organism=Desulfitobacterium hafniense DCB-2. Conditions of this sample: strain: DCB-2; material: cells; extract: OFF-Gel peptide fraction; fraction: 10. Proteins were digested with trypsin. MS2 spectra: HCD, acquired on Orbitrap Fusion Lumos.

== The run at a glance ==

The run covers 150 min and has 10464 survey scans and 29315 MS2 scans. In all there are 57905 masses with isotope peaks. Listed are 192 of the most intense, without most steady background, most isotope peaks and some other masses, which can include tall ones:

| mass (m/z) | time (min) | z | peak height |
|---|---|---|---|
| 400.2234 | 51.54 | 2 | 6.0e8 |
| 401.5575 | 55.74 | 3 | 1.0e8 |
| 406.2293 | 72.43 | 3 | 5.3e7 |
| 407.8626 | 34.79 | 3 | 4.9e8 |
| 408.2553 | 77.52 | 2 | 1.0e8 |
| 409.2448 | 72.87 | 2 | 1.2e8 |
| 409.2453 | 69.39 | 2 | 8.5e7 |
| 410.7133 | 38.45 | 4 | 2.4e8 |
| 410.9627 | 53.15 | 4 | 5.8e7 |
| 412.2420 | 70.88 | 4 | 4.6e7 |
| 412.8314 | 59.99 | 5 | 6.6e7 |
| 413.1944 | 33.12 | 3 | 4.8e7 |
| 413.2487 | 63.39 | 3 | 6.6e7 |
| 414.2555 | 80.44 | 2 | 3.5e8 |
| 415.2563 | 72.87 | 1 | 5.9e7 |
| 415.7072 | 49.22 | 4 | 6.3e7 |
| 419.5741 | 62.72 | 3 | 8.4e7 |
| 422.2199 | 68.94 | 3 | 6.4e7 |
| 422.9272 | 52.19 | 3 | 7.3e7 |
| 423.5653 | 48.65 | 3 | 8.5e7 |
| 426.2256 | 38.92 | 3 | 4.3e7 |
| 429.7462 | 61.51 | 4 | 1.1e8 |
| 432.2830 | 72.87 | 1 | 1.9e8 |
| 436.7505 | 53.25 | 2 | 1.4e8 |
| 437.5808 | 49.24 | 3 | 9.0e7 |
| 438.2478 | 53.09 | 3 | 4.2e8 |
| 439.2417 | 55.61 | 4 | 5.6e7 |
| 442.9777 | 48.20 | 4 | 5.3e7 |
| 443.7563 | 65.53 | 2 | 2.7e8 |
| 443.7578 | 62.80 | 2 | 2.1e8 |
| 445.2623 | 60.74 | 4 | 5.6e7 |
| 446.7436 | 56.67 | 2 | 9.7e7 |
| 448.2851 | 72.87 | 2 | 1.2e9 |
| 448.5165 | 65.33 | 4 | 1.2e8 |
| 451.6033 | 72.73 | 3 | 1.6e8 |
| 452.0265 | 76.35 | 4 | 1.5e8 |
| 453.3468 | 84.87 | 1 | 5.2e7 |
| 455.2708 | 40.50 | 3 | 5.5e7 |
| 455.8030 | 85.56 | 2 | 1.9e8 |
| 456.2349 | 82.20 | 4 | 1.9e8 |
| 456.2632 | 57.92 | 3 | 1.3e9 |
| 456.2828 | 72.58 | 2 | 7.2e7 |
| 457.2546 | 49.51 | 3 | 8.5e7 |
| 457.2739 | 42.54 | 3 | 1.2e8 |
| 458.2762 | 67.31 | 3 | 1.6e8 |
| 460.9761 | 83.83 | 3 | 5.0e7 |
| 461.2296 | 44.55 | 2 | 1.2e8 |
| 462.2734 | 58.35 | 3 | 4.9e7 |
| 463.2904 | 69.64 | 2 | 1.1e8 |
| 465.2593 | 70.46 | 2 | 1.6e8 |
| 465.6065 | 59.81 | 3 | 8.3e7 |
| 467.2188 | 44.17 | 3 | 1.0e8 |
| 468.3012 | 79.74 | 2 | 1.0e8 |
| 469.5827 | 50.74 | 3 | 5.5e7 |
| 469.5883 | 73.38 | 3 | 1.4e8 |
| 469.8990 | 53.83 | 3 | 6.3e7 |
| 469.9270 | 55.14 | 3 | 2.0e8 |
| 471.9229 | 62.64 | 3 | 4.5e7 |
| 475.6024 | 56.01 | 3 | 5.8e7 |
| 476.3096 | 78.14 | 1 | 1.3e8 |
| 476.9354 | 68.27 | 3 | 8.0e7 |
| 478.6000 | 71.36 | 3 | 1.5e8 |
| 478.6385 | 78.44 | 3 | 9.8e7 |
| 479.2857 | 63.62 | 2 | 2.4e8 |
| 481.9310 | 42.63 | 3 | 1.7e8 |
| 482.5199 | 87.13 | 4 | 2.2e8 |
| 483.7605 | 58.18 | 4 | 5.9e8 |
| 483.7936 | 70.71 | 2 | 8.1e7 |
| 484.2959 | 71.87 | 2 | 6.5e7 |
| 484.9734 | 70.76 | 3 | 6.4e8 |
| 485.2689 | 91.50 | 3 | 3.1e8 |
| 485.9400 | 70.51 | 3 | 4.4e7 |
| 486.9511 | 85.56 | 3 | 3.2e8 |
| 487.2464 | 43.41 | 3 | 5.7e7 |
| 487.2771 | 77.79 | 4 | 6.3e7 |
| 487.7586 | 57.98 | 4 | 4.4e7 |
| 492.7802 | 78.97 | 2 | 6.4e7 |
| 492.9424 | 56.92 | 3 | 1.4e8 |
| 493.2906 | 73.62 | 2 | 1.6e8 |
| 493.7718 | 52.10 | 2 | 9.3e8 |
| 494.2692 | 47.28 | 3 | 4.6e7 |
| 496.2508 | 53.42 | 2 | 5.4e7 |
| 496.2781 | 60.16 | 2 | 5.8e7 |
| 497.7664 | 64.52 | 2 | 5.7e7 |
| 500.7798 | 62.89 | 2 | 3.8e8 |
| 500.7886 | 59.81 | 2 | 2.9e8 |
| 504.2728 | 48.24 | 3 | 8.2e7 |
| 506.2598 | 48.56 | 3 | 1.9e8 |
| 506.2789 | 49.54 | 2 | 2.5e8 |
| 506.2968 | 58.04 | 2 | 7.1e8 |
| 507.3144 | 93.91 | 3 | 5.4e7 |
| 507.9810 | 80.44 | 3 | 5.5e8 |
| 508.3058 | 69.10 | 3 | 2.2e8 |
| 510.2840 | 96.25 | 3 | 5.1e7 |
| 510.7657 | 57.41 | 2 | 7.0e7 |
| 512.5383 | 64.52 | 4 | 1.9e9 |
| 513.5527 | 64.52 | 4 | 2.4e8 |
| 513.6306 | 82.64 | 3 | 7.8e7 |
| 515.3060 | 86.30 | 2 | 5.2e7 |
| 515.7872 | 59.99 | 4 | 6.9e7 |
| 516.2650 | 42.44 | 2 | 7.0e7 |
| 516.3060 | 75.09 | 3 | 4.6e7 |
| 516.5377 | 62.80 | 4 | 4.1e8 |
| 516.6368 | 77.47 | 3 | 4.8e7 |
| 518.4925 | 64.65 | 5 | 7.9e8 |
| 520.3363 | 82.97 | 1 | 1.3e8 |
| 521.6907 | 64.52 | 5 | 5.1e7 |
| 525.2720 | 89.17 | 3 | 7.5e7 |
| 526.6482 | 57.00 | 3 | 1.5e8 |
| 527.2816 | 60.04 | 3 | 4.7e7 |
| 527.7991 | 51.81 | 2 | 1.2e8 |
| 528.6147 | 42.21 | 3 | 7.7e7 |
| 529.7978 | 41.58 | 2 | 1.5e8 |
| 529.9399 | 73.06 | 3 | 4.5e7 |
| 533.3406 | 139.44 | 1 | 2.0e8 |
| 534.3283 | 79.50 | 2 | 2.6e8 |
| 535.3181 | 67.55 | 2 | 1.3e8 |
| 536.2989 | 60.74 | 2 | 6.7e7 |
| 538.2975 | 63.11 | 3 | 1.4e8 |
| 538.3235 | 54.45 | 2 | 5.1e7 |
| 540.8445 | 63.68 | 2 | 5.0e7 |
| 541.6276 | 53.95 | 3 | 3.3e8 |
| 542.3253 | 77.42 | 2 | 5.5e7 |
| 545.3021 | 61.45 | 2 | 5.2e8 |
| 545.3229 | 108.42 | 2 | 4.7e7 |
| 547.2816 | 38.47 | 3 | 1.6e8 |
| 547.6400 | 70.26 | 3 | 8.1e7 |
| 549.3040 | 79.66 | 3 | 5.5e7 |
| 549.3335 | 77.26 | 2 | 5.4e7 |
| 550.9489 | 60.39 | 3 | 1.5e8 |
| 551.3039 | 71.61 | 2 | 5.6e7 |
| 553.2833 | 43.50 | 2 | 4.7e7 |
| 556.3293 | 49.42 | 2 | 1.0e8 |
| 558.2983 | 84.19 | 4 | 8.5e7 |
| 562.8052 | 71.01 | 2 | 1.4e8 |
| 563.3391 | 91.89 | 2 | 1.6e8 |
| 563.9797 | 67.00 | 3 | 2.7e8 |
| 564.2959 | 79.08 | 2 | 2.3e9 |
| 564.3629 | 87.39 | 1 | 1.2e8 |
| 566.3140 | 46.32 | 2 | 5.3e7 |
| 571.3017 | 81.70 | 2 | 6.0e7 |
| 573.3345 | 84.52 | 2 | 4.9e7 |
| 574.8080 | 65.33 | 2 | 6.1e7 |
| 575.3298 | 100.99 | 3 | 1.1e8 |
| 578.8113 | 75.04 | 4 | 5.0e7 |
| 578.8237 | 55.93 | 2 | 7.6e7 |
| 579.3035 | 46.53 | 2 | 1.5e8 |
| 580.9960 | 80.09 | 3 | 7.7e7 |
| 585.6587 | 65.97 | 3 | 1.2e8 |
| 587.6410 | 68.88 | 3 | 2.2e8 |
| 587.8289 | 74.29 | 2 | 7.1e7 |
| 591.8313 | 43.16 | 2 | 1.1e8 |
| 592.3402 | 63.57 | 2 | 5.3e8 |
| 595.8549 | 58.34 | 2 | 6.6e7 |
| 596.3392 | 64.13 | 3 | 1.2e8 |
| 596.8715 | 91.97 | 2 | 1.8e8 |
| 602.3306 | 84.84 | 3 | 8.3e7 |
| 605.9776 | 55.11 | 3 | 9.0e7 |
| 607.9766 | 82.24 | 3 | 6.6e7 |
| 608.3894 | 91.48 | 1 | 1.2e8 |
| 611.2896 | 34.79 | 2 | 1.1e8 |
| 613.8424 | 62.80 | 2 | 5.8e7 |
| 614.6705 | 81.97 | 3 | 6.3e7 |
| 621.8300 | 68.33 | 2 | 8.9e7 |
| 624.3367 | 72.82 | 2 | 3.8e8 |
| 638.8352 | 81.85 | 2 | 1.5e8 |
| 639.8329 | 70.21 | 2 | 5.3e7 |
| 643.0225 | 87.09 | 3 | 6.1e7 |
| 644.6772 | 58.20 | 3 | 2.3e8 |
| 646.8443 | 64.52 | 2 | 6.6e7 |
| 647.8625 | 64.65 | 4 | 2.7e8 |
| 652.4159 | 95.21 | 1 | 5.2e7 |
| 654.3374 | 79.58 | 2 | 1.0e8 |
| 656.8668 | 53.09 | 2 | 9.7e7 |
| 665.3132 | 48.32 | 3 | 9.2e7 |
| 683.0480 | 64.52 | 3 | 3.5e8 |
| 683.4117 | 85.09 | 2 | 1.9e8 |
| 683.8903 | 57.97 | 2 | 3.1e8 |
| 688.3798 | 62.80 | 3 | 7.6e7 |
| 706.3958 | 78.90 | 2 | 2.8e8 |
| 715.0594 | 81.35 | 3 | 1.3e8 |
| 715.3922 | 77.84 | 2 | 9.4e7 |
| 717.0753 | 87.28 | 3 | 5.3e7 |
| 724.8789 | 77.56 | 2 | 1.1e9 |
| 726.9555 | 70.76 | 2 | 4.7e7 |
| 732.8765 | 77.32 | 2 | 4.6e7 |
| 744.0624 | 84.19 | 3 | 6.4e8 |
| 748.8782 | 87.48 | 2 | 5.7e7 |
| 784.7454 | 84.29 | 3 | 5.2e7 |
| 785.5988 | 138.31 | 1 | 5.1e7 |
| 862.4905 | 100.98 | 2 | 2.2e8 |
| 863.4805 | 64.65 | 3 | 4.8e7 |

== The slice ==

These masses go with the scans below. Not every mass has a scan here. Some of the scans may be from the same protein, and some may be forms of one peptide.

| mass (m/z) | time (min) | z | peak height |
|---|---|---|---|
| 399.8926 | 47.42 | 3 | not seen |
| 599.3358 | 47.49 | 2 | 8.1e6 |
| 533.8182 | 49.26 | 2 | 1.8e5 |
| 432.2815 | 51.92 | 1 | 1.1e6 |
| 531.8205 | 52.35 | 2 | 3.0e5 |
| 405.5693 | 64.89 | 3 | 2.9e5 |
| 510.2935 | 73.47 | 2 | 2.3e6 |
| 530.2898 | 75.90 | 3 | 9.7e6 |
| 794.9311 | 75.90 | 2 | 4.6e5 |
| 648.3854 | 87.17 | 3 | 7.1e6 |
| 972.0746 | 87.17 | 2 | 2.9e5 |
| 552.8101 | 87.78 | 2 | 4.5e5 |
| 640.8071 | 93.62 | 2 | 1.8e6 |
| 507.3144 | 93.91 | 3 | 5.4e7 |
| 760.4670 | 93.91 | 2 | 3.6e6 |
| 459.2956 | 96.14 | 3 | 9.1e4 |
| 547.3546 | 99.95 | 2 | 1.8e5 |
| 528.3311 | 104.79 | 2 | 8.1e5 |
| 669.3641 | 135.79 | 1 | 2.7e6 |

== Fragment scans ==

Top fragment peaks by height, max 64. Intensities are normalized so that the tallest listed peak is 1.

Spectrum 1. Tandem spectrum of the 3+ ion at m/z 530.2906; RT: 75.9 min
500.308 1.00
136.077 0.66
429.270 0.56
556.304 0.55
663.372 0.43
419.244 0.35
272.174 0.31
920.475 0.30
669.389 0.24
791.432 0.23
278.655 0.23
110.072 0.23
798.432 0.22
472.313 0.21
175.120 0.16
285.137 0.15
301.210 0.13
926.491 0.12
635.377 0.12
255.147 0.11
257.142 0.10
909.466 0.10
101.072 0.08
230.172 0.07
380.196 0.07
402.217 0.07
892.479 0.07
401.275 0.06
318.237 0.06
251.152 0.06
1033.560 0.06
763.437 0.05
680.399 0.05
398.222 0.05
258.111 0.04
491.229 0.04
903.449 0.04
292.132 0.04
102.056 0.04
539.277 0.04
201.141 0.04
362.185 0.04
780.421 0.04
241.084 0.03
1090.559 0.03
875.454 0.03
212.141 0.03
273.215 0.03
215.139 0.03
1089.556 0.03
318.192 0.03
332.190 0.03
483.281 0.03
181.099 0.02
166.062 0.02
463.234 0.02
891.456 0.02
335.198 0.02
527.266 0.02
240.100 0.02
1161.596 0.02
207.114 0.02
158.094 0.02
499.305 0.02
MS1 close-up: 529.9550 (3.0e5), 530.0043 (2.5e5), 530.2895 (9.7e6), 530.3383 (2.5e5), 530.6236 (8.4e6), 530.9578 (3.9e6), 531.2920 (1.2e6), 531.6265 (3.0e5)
Fragment ions: 175.120 (y1), 272.174 (y2), 419.244 (y3), 556.304 (y4), 278.655 (y4^2), 669.389 (y5), 335.198 (y5^2), 798.432 (y6), 926.491 (y7), 1089.556 (y8), 301.210 (b1), 429.270 (b2), 500.308 (b3), 663.372 (b4), 791.432 (b5), 920.475 (b6), 1033.560 (b7), 158.094 (y1-17), 255.147 (y2-17), 402.217 (y3-17), 539.277 (y4-17), 780.421 (y6-18), 909.466 (y7-17), 483.281 (b3-17), 903.449 (b6-17), 273.215 (a1), 401.275 (a2), 472.313 (a3), 635.377 (a4), 763.437 (a5), 892.479 (a6), 240.100 (int(QE-18)), 251.152 (int(IH)), 257.142 (int(HF-28)), 258.111 (int(QE)), 285.137 (int(HF)), 292.132 (int(YQ)), 362.185 (int(EIH-18)), 380.196 (int(EIH)), 398.222 (int(IHF)), 491.229 (int(QAYQ)), 527.266 (int(EIHF)), 101.072 (imm(Q)), 102.056 (imm(E)), 110.072 (imm(H)), 136.077 (imm(Y)), 230.172 (tag ion), 1090.559 (y8+i)
Hits:
1. (tmt)-AQAYQEIHFPR	secure, 99%
Source protein: ATP-dependent DNA helicase RecG (Dhaf_3834, B8FS62)

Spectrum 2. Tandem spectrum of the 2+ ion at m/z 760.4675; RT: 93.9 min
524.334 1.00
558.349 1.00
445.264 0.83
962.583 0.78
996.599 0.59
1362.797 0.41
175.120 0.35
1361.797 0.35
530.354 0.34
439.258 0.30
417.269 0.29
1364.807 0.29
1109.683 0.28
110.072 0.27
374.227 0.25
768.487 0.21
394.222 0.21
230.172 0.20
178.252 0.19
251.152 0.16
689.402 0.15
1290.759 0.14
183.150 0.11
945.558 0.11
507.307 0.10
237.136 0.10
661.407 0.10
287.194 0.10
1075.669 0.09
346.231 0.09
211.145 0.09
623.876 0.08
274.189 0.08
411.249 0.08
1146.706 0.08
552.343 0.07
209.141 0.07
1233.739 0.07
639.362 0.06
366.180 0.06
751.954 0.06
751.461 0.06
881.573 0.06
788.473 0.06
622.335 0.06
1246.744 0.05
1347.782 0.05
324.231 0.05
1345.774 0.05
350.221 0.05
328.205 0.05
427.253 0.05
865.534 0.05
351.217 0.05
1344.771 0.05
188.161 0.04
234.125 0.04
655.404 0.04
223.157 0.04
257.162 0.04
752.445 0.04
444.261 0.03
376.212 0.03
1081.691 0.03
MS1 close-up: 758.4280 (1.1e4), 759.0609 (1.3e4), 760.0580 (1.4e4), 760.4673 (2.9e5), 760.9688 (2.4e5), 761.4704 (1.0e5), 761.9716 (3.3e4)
Fragment ions: 175.120 (y1), 274.189 (y2), 411.249 (y3), 524.334 (y4), 639.362 (y5), 752.445 (y6), 865.534 (y7), 962.583 (y8), 1075.669 (y9), 1146.706 (y10), 1233.739 (y11), 287.194 (b1), 374.227 (b2), 445.264 (b3), 558.349 (b4), 655.404 (b5), 768.487 (b6), 881.573 (b7), 996.599 (b8), 1109.683 (b9), 1246.744 (b10), 623.876 (b10^2), 257.162 (y2-17), 394.222 (y3-17), 507.307 (y4-17), 622.335 (y5-17), 945.558 (y8-17), 427.253 (b3-18), 346.231 (a2), 417.269 (a3), 530.354 (a4), 1081.691 (a9), 751.461 (parent-18^2), 751.954 (parent-17^2), 183.150 (int(IP-28)), 209.141 (int(HV-28)), 211.145 (int(IP)), 223.157 (int(LH-28)), 237.136 (int(HV)), 251.152 (int(LH)), 324.231 (int(IPL)), 350.221 (int(LHV)), 366.180 (int(DLH)), 439.258 (int(PLID)), 552.343 (int(PLIDL)), 689.402 (int(PLIDLH)), 110.072 (imm(H)), 230.172 (tag ion)
Hits:
1. (tmt)-GSAIPLIDLHVR	secure, 99%
Source protein: CheW protein (Dhaf_4120, B8FTN7)

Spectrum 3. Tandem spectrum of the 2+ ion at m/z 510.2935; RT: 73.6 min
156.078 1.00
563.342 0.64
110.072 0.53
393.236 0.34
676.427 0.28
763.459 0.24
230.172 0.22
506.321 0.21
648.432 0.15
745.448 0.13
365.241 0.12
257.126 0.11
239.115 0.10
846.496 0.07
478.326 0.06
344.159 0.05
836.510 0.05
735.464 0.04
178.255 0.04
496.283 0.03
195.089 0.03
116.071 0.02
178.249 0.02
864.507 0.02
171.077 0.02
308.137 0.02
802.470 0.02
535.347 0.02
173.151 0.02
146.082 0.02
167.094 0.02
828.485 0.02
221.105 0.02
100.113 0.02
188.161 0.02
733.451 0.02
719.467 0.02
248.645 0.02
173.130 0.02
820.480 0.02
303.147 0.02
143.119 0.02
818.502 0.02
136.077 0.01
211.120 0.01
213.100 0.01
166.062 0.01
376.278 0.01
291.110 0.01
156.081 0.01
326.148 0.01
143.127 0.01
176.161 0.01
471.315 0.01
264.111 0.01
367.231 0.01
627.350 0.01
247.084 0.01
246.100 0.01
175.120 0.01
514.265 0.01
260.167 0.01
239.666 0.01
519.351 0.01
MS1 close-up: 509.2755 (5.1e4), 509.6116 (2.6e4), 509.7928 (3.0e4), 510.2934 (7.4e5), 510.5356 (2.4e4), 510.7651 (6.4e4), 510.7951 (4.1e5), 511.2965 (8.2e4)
Fragment ions: 156.078 (y1), 257.126 (y2), 344.159 (y3), 514.265 (y5), 627.350 (y6), 393.236 (b1), 506.321 (b2), 563.342 (b3), 676.427 (b4), 763.459 (b5), 864.507 (b6), 239.115 (y2-18), 326.148 (y3-18), 745.448 (b5-18), 846.496 (b6-18), 365.241 (a1), 478.326 (a2), 535.347 (a3), 648.432 (a4), 735.464 (a5), 836.510 (a6), 110.072 (imm(H)), 136.077 (imm(Y)), 230.172 (tag ion)
Hits:
1. (tmt)-YIGISTH	secure, 98%
Source protein: Aldo/keto reductase (Dhaf_3563, B8FQC0)

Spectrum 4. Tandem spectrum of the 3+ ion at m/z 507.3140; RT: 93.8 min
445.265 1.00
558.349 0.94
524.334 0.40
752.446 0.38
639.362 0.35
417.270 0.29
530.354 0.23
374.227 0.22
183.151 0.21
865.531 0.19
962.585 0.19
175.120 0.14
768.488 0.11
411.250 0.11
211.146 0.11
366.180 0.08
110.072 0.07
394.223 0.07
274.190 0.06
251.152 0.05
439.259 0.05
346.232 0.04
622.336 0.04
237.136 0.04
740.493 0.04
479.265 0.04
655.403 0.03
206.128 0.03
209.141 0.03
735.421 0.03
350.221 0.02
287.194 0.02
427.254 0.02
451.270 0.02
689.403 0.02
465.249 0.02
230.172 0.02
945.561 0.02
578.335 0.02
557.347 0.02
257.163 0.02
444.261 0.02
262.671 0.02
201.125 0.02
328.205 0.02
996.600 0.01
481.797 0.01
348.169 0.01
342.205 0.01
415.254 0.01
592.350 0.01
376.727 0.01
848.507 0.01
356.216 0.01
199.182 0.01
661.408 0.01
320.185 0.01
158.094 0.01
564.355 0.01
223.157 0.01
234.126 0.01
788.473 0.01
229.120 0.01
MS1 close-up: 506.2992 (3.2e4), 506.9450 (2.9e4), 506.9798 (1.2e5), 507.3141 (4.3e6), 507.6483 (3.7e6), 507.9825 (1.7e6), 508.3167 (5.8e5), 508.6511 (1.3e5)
Same neutral mass as scan 2, at another charge and at about the same time. Recurring here: scan 2's y1, y2, y3, y4, y5, y6, y7 and y8.
Fragment ions: 175.120 (y1), 274.190 (y2), 411.250 (y3), 206.128 (y3^2), 524.334 (y4), 262.671 (y4^2), 639.362 (y5), 320.185 (y5^2), 752.446 (y6), 376.727 (y6^2), 865.531 (y7), 962.585 (y8), 481.797 (y8^2), 287.194 (b1), 374.227 (b2), 445.265 (b3), 558.349 (b4), 655.403 (b5), 768.488 (b6), 996.600 (b8), 158.094 (y1-17), 257.163 (y2-17), 394.223 (y3-17), 622.336 (y5-17), 735.421 (y6-17), 848.507 (y7-17), 945.561 (y8-17), 356.216 (b2-18), 427.254 (b3-18), 346.232 (a2), 417.270 (a3), 530.354 (a4), 740.493 (a6), 183.151 (int(IP-28)), 201.125 (int(ID-28)), 209.141 (int(HV-28)), 211.146 (int(IP)), 223.157 (int(LH-28)), 229.120 (int(ID)), 237.136 (int(HV)), 251.152 (int(LH)), 342.205 (int(LID)), 350.221 (int(LHV)), 366.180 (int(DLH)), 439.259 (int(PLID)), 465.249 (int(DLHV)), 479.265 (int(IDLH)), 689.403 (int(PLIDLH)), 110.072 (imm(H)), 230.172 (tag ion)
Hits:
1. (tmt)-GSAIPLIDLHVR	secure, 99%
Source protein: CheW protein (Dhaf_4120, B8FTN7)

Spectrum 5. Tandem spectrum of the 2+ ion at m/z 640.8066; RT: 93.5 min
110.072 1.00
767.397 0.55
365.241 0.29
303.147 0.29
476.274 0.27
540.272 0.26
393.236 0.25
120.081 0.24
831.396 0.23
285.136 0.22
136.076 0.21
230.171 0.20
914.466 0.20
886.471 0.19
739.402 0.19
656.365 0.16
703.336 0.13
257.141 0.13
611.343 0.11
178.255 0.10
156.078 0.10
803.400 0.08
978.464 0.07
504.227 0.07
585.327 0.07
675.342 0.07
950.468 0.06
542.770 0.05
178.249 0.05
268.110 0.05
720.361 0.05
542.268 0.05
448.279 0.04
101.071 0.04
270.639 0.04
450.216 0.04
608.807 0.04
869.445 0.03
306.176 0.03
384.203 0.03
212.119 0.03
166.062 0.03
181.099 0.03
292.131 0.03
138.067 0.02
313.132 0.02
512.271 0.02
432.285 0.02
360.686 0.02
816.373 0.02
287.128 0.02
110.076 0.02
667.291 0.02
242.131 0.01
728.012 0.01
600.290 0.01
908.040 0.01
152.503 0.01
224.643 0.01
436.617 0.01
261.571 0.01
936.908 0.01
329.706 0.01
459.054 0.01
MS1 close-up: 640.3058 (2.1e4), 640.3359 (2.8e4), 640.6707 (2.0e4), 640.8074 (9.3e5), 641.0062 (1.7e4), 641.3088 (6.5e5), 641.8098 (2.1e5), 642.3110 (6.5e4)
Fragment ions: 303.147 (y2), 450.216 (y3), 393.236 (b1), 540.272 (b2), 703.336 (b3), 831.396 (b4), 978.464 (b5), 285.136 (y2-18), 476.274 (b2-64), 767.397 (b4-64), 914.466 (b5-64), 365.241 (a1), 675.342 (a3), 803.400 (a4), 950.468 (a5), 608.807 (parent-64^2), 292.131 (int(YQ)), 101.071 (imm(Q)), 110.072 (imm(H)), 120.081 (imm(F)), 136.076 (imm(Y)), 230.171 (tag ion)
Hits:
1. (tmt)-YM(ox)YQFHF	probable, 95%
Source protein: Formylmethanofuran dehydrogenase subunit E region (Dhaf_2992, B8FYU2)

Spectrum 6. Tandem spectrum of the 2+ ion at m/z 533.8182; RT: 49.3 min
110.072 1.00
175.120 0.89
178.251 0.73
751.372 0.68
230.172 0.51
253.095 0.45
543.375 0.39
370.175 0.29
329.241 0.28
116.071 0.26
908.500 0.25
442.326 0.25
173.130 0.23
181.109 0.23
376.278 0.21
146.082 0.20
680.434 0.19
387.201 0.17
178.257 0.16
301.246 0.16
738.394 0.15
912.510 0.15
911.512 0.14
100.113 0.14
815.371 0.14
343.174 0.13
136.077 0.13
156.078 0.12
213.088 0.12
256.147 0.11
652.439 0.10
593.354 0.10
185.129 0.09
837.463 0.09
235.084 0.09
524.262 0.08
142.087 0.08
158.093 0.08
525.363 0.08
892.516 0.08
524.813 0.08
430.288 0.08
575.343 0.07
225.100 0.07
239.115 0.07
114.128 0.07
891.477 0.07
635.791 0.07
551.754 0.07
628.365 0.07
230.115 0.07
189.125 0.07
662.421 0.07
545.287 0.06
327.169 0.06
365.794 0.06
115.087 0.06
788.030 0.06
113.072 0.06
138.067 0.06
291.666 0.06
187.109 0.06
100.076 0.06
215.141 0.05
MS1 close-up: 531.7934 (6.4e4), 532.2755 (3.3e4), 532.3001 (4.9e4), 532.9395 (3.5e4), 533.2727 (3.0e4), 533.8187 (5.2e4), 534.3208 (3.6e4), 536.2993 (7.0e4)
Fragment ions: 175.120 (y1), 387.201 (y3), 524.262 (y4), 738.394 (y6), 329.241 (b1), 442.326 (b2), 543.375 (b3), 680.434 (b4), 892.516 (b6), 158.093 (y1-17), 370.175 (y3-17), 525.363 (b3-18), 662.421 (b4-18), 301.246 (a1), 652.439 (a4), 524.813 (parent-18^2), 110.072 (imm(H)), 230.172 (tag ion)
Hits:
1. (tmt)-VLTHPDR	probable, 95%
Source protein: ATP-dependent DNA helicase RecG (Dhaf_3834, B8FS62)

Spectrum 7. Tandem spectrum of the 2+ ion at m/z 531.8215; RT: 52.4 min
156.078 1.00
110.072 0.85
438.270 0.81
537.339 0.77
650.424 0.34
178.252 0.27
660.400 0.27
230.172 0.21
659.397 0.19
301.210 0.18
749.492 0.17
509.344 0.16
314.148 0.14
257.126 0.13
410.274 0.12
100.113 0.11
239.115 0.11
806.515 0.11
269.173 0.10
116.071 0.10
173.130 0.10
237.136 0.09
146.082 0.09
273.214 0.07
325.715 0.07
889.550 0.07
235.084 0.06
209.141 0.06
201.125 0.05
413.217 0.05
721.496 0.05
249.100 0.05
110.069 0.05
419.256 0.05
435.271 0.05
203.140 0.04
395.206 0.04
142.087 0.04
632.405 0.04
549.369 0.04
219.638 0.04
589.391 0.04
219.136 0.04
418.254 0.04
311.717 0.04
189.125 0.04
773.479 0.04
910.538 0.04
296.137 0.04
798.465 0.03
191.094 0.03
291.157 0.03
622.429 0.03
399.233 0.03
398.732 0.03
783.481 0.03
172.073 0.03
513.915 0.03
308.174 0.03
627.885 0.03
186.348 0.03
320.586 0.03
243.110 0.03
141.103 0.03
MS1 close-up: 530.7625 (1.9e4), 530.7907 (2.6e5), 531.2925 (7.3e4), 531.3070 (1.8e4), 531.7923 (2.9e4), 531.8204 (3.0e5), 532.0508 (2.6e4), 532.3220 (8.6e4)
Fragment ions: 156.078 (y1), 257.126 (y2), 314.148 (y3), 413.217 (y4), 301.210 (b1), 438.270 (b2), 537.339 (b3), 650.424 (b4), 325.715 (b4^2), 749.492 (b5), 806.515 (b6), 239.115 (y2-18), 296.137 (y3-18), 395.206 (y4-18), 889.550 (b7-18), 273.214 (a1), 410.274 (a2), 509.344 (a3), 622.429 (a4), 721.496 (a5), 209.141 (int(HV-28)), 237.136 (int(HV)), 110.072 (imm(H)), 230.172 (tag ion)
Hits:
1. (tmt)-AHVIVGTH	secure, 99%
Source protein: ATP-dependent DNA helicase RecG (Dhaf_3834, B8FS62)

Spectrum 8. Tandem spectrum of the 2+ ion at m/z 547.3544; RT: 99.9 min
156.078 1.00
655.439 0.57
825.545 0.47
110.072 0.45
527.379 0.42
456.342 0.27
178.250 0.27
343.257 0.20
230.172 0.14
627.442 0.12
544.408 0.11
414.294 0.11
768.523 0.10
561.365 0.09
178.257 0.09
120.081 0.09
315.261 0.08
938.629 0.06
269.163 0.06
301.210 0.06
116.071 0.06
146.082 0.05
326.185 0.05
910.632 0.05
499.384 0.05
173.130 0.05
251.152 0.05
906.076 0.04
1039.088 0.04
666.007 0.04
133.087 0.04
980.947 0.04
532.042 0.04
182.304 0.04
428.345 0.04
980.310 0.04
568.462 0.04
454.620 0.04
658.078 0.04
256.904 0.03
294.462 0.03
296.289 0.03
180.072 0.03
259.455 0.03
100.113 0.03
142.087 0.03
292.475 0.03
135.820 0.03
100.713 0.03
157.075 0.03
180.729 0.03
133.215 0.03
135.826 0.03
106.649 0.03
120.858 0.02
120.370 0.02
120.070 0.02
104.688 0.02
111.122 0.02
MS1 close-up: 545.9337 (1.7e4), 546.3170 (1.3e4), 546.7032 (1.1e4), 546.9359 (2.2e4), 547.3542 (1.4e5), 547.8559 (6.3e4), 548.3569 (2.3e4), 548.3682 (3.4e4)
Fragment ions: 156.078 (y1), 269.163 (y2), 326.185 (y3), 343.257 (b1), 456.342 (b2), 527.379 (b3), 655.439 (b4), 768.523 (b5), 825.545 (b6), 938.629 (b7), 251.152 (y2-18), 315.261 (a1), 428.345 (a2), 499.384 (a3), 627.442 (a4), 910.632 (a7), 110.072 (imm(H)), 230.172 (tag ion)
Hits:
1. (tmt)-LLAQIGLH	secure, 99%
Source protein: ATP-dependent DNA helicase RecG (Dhaf_3834, B8FS62)

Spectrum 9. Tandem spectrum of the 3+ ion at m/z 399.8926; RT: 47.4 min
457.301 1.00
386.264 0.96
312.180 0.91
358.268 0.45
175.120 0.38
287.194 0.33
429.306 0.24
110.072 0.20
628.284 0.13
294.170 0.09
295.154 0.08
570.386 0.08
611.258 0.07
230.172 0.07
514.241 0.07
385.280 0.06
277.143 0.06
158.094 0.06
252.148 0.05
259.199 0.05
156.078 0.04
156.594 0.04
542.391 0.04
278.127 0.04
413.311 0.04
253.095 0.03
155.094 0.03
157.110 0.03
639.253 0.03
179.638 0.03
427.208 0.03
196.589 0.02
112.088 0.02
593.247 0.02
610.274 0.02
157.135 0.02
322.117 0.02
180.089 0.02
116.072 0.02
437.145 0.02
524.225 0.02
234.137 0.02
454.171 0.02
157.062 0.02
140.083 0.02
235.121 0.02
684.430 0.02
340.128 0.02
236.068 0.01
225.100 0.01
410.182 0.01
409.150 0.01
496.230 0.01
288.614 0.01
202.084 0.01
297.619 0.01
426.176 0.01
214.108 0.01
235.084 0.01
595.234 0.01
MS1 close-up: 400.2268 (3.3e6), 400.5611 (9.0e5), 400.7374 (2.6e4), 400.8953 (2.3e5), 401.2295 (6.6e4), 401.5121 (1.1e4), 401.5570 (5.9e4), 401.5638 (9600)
Fragment ions: 175.120 (y1), 312.180 (y2), 156.594 (y2^2), 427.208 (y3), 214.108 (y3^2), 514.241 (y4), 628.284 (y5), 287.194 (b1), 386.264 (b2), 457.301 (b3), 570.386 (b4), 684.430 (b5), 157.110 (y1-18), 158.094 (y1-17), 294.170 (y2-18), 295.154 (y2-17), 410.182 (y3-17), 496.230 (y4-18), 610.274 (y5-18), 611.258 (y5-17), 259.199 (a1), 358.268 (a2), 429.306 (a3), 542.391 (a4), 202.084 (int(NS)), 225.100 (int(DH-28)), 253.095 (int(DH)), 322.117 (int(SDH-18)), 340.128 (int(SDH)), 454.171 (int(NSDH)), 110.072 (imm(H)), 112.088 (imm(R-17)), 230.172 (tag ion)
Hits:
1. (tmt)-GVAINSDHR	secure, 99%
Source protein: Protein-arginine kinase (mcsB, B8G1T2)

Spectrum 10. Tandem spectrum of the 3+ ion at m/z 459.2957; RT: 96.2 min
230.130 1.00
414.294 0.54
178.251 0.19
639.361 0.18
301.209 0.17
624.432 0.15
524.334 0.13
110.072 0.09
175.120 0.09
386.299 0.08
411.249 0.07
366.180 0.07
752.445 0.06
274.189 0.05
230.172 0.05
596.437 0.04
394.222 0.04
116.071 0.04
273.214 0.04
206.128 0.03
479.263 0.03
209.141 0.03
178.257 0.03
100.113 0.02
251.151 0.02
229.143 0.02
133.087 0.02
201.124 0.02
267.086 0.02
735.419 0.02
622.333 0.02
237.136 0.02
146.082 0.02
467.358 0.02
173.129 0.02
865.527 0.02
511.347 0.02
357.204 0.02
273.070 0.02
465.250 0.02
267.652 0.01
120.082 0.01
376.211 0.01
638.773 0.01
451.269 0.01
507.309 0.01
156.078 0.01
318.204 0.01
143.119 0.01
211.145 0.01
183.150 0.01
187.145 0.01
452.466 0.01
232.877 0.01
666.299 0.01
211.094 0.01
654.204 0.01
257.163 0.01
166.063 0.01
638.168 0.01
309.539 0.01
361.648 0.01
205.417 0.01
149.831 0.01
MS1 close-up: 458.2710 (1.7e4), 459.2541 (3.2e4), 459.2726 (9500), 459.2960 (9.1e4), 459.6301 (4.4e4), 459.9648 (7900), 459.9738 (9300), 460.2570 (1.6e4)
Compared with scan 4, this peptide measures about 144.05 Da lighter. Shared peaks include scan 4's y1, y2, y3, y3^2, y4, y5, y6 and y7. Shifted by that mass: that scan's b3 to 301.209 (b1 here), b4 to 414.294 (b2 here), b5 to 511.347 (b3 here), b6 to 624.432 (b4 here).
Fragment ions: 175.120 (y1), 274.189 (y2), 411.249 (y3), 206.128 (y3^2), 524.334 (y4), 639.361 (y5), 752.445 (y6), 865.527 (y7), 301.209 (b1), 414.294 (b2), 511.347 (b3), 624.432 (b4), 257.163 (y2-17), 394.222 (y3-17), 507.309 (y4-17), 622.333 (y5-17), 735.419 (y6-17), 273.214 (a1), 386.299 (a2), 596.437 (a4), 183.150 (int(IP-28)), 209.141 (int(HV-28)), 211.145 (int(IP)), 237.136 (int(HV)), 251.151 (int(LH)), 366.180 (int(DLH)), 465.250 (int(DLHV)), 479.263 (int(IDLH)), 110.072 (imm(H)), 230.172 (tag ion)
Hits:
1. (tmt)-AIPLIDLHVR	secure, 99%
Source protein: CheW protein (Dhaf_4120, B8FTN7)

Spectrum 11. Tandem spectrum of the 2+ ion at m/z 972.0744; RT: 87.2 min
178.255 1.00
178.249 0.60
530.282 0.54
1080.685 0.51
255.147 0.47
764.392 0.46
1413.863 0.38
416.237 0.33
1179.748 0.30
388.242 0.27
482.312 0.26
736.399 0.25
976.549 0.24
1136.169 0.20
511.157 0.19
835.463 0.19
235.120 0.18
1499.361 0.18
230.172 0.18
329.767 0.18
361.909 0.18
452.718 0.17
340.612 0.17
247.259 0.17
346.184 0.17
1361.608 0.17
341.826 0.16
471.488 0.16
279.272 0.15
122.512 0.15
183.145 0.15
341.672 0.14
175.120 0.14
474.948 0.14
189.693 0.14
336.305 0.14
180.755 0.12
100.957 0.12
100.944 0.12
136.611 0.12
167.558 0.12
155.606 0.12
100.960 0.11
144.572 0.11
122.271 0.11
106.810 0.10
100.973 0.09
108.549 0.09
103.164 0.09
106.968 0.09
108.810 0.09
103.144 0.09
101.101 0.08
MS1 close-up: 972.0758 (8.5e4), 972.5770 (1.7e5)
Fragment ions: 175.120 (y1), 482.312 (y4), 1080.685 (y10), 1179.748 (y11), 1413.863 (y13), 416.237 (b2), 530.282 (b3), 764.392 (b5), 976.549 (b7), 255.147 (y2-17), 388.242 (a2), 736.399 (a5), 230.172 (tag ion)
Hits:
1. (tmt)-GENPHVLVLTATPIPR	probable, 90%
Source protein: ATP-dependent DNA helicase RecG (Dhaf_3834, B8FS62)

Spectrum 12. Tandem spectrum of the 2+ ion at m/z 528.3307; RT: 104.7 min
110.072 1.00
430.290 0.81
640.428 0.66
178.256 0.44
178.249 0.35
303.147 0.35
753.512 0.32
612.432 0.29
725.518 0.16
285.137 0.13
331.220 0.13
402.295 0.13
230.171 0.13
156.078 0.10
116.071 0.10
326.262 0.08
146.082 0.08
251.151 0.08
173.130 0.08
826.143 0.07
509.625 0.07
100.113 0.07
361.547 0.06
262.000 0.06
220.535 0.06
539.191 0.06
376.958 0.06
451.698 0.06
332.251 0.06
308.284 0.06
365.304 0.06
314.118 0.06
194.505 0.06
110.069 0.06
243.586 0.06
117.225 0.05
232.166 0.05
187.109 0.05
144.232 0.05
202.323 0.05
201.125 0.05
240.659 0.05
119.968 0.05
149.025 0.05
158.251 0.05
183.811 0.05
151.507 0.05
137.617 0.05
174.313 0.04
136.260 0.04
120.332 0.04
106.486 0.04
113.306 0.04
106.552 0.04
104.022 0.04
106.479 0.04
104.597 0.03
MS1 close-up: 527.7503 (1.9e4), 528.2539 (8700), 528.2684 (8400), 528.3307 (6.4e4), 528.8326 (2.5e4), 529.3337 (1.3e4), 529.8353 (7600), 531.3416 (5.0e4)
Fragment ions: 303.147 (y2), 331.220 (b1), 430.290 (b2), 640.428 (b4), 753.512 (b5), 285.137 (y2-18), 402.295 (a2), 612.432 (a4), 725.518 (a5), 251.151 (int(LH)), 110.072 (imm(H)), 230.171 (tag ion)
Hits:
1. (tmt)-TVPLLHF	probable, 85%
Source protein: Methyl-accepting chemotaxis sensory transducer (Dhaf_1122, B8FZV8)

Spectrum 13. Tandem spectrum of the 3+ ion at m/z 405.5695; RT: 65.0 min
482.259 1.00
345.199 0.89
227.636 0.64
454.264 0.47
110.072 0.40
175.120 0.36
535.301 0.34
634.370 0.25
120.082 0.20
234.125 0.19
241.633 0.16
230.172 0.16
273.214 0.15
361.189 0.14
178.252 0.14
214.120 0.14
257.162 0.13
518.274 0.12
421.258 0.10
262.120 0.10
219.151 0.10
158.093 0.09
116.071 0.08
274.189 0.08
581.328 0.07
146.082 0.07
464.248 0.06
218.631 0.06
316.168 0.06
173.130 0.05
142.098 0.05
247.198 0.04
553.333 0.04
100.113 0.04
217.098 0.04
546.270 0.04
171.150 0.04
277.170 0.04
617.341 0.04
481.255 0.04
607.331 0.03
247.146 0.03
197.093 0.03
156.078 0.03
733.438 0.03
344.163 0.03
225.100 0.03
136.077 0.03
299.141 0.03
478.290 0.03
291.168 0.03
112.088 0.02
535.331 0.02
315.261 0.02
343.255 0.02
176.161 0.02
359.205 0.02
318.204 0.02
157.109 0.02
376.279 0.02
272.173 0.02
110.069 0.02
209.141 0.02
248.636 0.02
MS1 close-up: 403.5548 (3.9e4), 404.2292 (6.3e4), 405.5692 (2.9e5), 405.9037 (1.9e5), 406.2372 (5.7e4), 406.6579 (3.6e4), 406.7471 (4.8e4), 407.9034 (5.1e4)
Fragment ions: 175.120 (y1), 274.189 (y2), 421.258 (y3), 535.301 (y4), 634.370 (y5), 733.438 (y6), 345.199 (b1), 482.259 (b2), 241.633 (b2^2), 581.328 (b3), 291.168 (b3^2), 157.109 (y1-18), 158.093 (y1-17), 257.162 (y2-17), 518.274 (y4-17), 617.341 (y5-17), 464.248 (b2-18), 454.264 (a2), 553.333 (a3), 214.120 (int(VN)), 219.151 (int(FV-28)), 234.125 (int(NF-28)), 247.146 (int(FV)), 262.120 (int(NF)), 361.189 (int(VNF)), 110.072 (imm(H)), 112.088 (imm(R-17)), 120.082 (imm(F)), 230.172 (tag ion)
Hits:
1. (tmt)-DHVVNFVR	secure, 99%
Source protein: Alpha/beta hydrolase fold protein (Dhaf_2527, B8FUE0)

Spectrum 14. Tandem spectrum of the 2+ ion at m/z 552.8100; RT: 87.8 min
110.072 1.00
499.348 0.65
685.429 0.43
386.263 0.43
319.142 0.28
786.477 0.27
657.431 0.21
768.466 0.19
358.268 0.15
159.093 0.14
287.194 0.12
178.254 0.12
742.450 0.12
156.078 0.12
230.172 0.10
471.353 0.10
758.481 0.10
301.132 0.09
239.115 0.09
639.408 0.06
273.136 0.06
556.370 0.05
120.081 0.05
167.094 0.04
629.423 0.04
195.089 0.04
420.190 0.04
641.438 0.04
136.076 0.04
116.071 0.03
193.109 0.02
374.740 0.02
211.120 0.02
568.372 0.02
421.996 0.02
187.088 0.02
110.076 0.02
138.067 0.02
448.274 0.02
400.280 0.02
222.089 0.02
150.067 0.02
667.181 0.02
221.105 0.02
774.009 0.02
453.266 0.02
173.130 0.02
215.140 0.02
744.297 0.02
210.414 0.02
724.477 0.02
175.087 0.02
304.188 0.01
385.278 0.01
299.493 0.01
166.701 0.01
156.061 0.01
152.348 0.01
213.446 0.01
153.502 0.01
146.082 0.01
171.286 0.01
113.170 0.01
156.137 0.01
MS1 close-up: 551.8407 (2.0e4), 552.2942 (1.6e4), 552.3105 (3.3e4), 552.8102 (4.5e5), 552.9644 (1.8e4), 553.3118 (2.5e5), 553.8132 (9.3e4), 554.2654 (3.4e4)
Fragment ions: 319.142 (y2), 420.190 (y3), 287.194 (b1), 386.263 (b2), 499.348 (b3), 685.429 (b4), 786.477 (b5), 301.132 (y2-18), 768.466 (b5-18), 453.266 (b6-18^2), 358.268 (a2), 471.353 (a3), 657.431 (a4), 758.481 (a5), 211.120 (int(TH-28)), 221.105 (int(TH-18)), 239.115 (int(TH)), 110.072 (imm(H)), 136.076 (imm(Y)), 159.093 (imm(W)), 230.172 (tag ion)
Hits:
1. (tmt)-GVLWTHY	probable, 85%
Source protein: Methyl-accepting chemotaxis sensory transducer (Dhaf_1122, B8FZV8)

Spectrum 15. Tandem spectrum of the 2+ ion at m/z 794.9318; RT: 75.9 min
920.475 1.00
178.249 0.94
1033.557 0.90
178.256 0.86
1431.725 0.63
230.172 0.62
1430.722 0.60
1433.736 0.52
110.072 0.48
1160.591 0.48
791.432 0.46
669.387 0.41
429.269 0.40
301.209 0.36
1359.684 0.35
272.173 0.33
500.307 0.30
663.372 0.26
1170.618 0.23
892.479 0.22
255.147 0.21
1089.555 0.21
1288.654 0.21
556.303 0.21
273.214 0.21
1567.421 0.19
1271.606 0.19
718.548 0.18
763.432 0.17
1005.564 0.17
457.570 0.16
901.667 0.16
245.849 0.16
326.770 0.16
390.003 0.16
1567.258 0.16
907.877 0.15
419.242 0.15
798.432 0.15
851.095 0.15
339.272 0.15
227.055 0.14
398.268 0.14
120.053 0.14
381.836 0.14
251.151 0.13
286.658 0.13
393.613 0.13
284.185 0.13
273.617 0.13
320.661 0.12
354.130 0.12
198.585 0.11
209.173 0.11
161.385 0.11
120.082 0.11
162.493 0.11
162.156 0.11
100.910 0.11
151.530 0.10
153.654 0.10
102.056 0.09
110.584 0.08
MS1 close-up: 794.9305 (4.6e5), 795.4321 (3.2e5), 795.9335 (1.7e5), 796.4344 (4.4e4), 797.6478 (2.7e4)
Same neutral mass as scan 1, at another charge and at about the same time. Recurring here: scan 1's b6, b7, y2, y3, y4, y5, y6 and y8.
Fragment ions: 272.173 (y2), 419.242 (y3), 556.303 (y4), 669.387 (y5), 798.432 (y6), 1089.555 (y8), 1160.591 (y9), 1288.654 (y10), 301.209 (b1), 429.269 (b2), 500.307 (b3), 663.372 (b4), 791.432 (b5), 920.475 (b6), 1033.557 (b7), 1170.618 (b8), 255.147 (y2-17), 273.214 (a1), 763.432 (a5), 892.479 (a6), 1005.564 (a7), 251.151 (int(IH)), 102.056 (imm(E)), 110.072 (imm(H)), 120.082 (imm(F)), 230.172 (tag ion)
Hits:
1. (tmt)-AQAYQEIHFPR	secure, 99%
Source protein: ATP-dependent DNA helicase RecG (Dhaf_3834, B8FS62)

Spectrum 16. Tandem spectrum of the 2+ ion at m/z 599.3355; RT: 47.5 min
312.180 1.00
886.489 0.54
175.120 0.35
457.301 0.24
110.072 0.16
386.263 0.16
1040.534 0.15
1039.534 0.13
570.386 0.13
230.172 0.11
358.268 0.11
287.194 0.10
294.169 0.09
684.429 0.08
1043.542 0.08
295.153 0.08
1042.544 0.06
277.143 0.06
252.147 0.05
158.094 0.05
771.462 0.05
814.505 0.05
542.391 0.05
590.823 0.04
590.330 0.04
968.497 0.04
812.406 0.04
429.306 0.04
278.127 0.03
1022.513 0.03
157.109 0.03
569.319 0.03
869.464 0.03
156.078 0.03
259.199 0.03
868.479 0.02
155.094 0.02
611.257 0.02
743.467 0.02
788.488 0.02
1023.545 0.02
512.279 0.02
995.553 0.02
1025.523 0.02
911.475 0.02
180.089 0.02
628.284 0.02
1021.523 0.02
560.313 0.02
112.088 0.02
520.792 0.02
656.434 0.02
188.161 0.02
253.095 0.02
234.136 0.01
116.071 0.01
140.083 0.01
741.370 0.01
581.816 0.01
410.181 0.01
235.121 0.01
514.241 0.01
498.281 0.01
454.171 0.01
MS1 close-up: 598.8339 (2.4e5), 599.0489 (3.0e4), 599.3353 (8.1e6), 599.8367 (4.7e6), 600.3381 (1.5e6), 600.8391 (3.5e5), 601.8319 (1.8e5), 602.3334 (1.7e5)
The same neutral mass as scan 9, in a different charge state and at about the same time. The peaks in common include scan 9's b2, b3, b4, b5, y1, y2, y4 and y5.
Fragment ions: 175.120 (y1), 312.180 (y2), 514.241 (y4), 628.284 (y5), 741.370 (y6), 812.406 (y7), 911.475 (y8), 287.194 (b1), 386.263 (b2), 457.301 (b3), 570.386 (b4), 684.429 (b5), 771.462 (b6), 886.489 (b7), 1023.545 (b8), 512.279 (b8^2), 157.109 (y1-18), 158.094 (y1-17), 294.169 (y2-18), 295.153 (y2-17), 410.181 (y3-17), 611.257 (y5-17), 868.479 (b7-18), 869.464 (b7-17), 259.199 (a1), 358.268 (a2), 429.306 (a3), 542.391 (a4), 656.434 (a5), 743.467 (a6), 995.553 (a8), 590.330 (parent-18^2), 590.823 (parent-17^2), 253.095 (int(DH)), 454.171 (int(NSDH)), 110.072 (imm(H)), 112.088 (imm(R-17)), 230.172 (tag ion)
Hits:
1. (tmt)-GVAINSDHR	secure, 99%
Source protein: Protein-arginine kinase (mcsB, B8G1T2)

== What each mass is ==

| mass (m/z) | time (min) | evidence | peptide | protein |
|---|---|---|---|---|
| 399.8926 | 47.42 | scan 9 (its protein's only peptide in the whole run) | (tmt)-GVAINSDHR | mcsB (rests on one peptide) |
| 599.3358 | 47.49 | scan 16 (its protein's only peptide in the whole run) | (tmt)-GVAINSDHR | mcsB (rests on one peptide) |
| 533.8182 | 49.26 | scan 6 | (tmt)-VLTHPDR | ATP-dependent DNA helicase RecG (B8FS62) |
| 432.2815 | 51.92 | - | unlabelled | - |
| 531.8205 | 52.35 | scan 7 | (tmt)-AHVIVGTH | ATP-dependent DNA helicase RecG (B8FS62) |
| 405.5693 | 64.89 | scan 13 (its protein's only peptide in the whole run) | (tmt)-DHVVNFVR | Alpha/beta hydrolase fold protein (B8FUE0) (rests on one peptide) |
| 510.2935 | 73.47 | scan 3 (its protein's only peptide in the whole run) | (tmt)-YIGISTH | Aldo/keto reductase (B8FQC0) (rests on one peptide) |
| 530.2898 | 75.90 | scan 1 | (tmt)-AQAYQEIHFPR | ATP-dependent DNA helicase RecG (B8FS62) |
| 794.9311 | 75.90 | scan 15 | (tmt)-AQAYQEIHFPR | ATP-dependent DNA helicase RecG (B8FS62) |
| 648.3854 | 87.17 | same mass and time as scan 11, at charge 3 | (tmt)-GENPHVLVLTATPIPR | ATP-dependent DNA helicase RecG (B8FS62) |
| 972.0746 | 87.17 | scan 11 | (tmt)-GENPHVLVLTATPIPR | ATP-dependent DNA helicase RecG (B8FS62) |
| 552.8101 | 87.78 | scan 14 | (tmt)-GVLWTHY | Methyl-accepting chemotaxis sensory transducer (B8FZV8) |
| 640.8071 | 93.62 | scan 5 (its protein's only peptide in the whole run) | (tmt)-YM(ox)YQFHF | Formylmethanofuran dehydrogenase subunit E region (B8FYU2) (rests on one peptide) |
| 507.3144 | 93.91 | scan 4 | (tmt)-GSAIPLIDLHVR | CheW protein (B8FTN7) |
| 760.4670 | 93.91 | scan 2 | (tmt)-GSAIPLIDLHVR | CheW protein (B8FTN7) |
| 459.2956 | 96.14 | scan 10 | (tmt)-AIPLIDLHVR | CheW protein (B8FTN7) |
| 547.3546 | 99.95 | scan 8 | (tmt)-LLAQIGLH | ATP-dependent DNA helicase RecG (B8FS62) |
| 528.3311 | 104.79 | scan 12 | (tmt)-TVPLLHF | Methyl-accepting chemotaxis sensory transducer (B8FZV8) |
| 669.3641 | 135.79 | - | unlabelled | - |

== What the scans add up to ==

- Scans 1, 6, 7, 8, 11 and 15: 5 peptides of ATP-dependent DNA helicase RecG (Dhaf_3834, B8FS62). These scans cover residues 158-165, 322-332, 492-499, 534-549 and 779-785 of its 805 residues.
- Scans 2, 4 and 10: 2 peptides of CheW protein (Dhaf_4120, B8FTN7). These scans cover residues 49-60 of its 151 residues.
- Scans 12 and 14: 2 peptides of Methyl-accepting chemotaxis sensory transducer (Dhaf_1122, B8FZV8). These scans cover residues 157-163 and 338-344 of its 396 residues.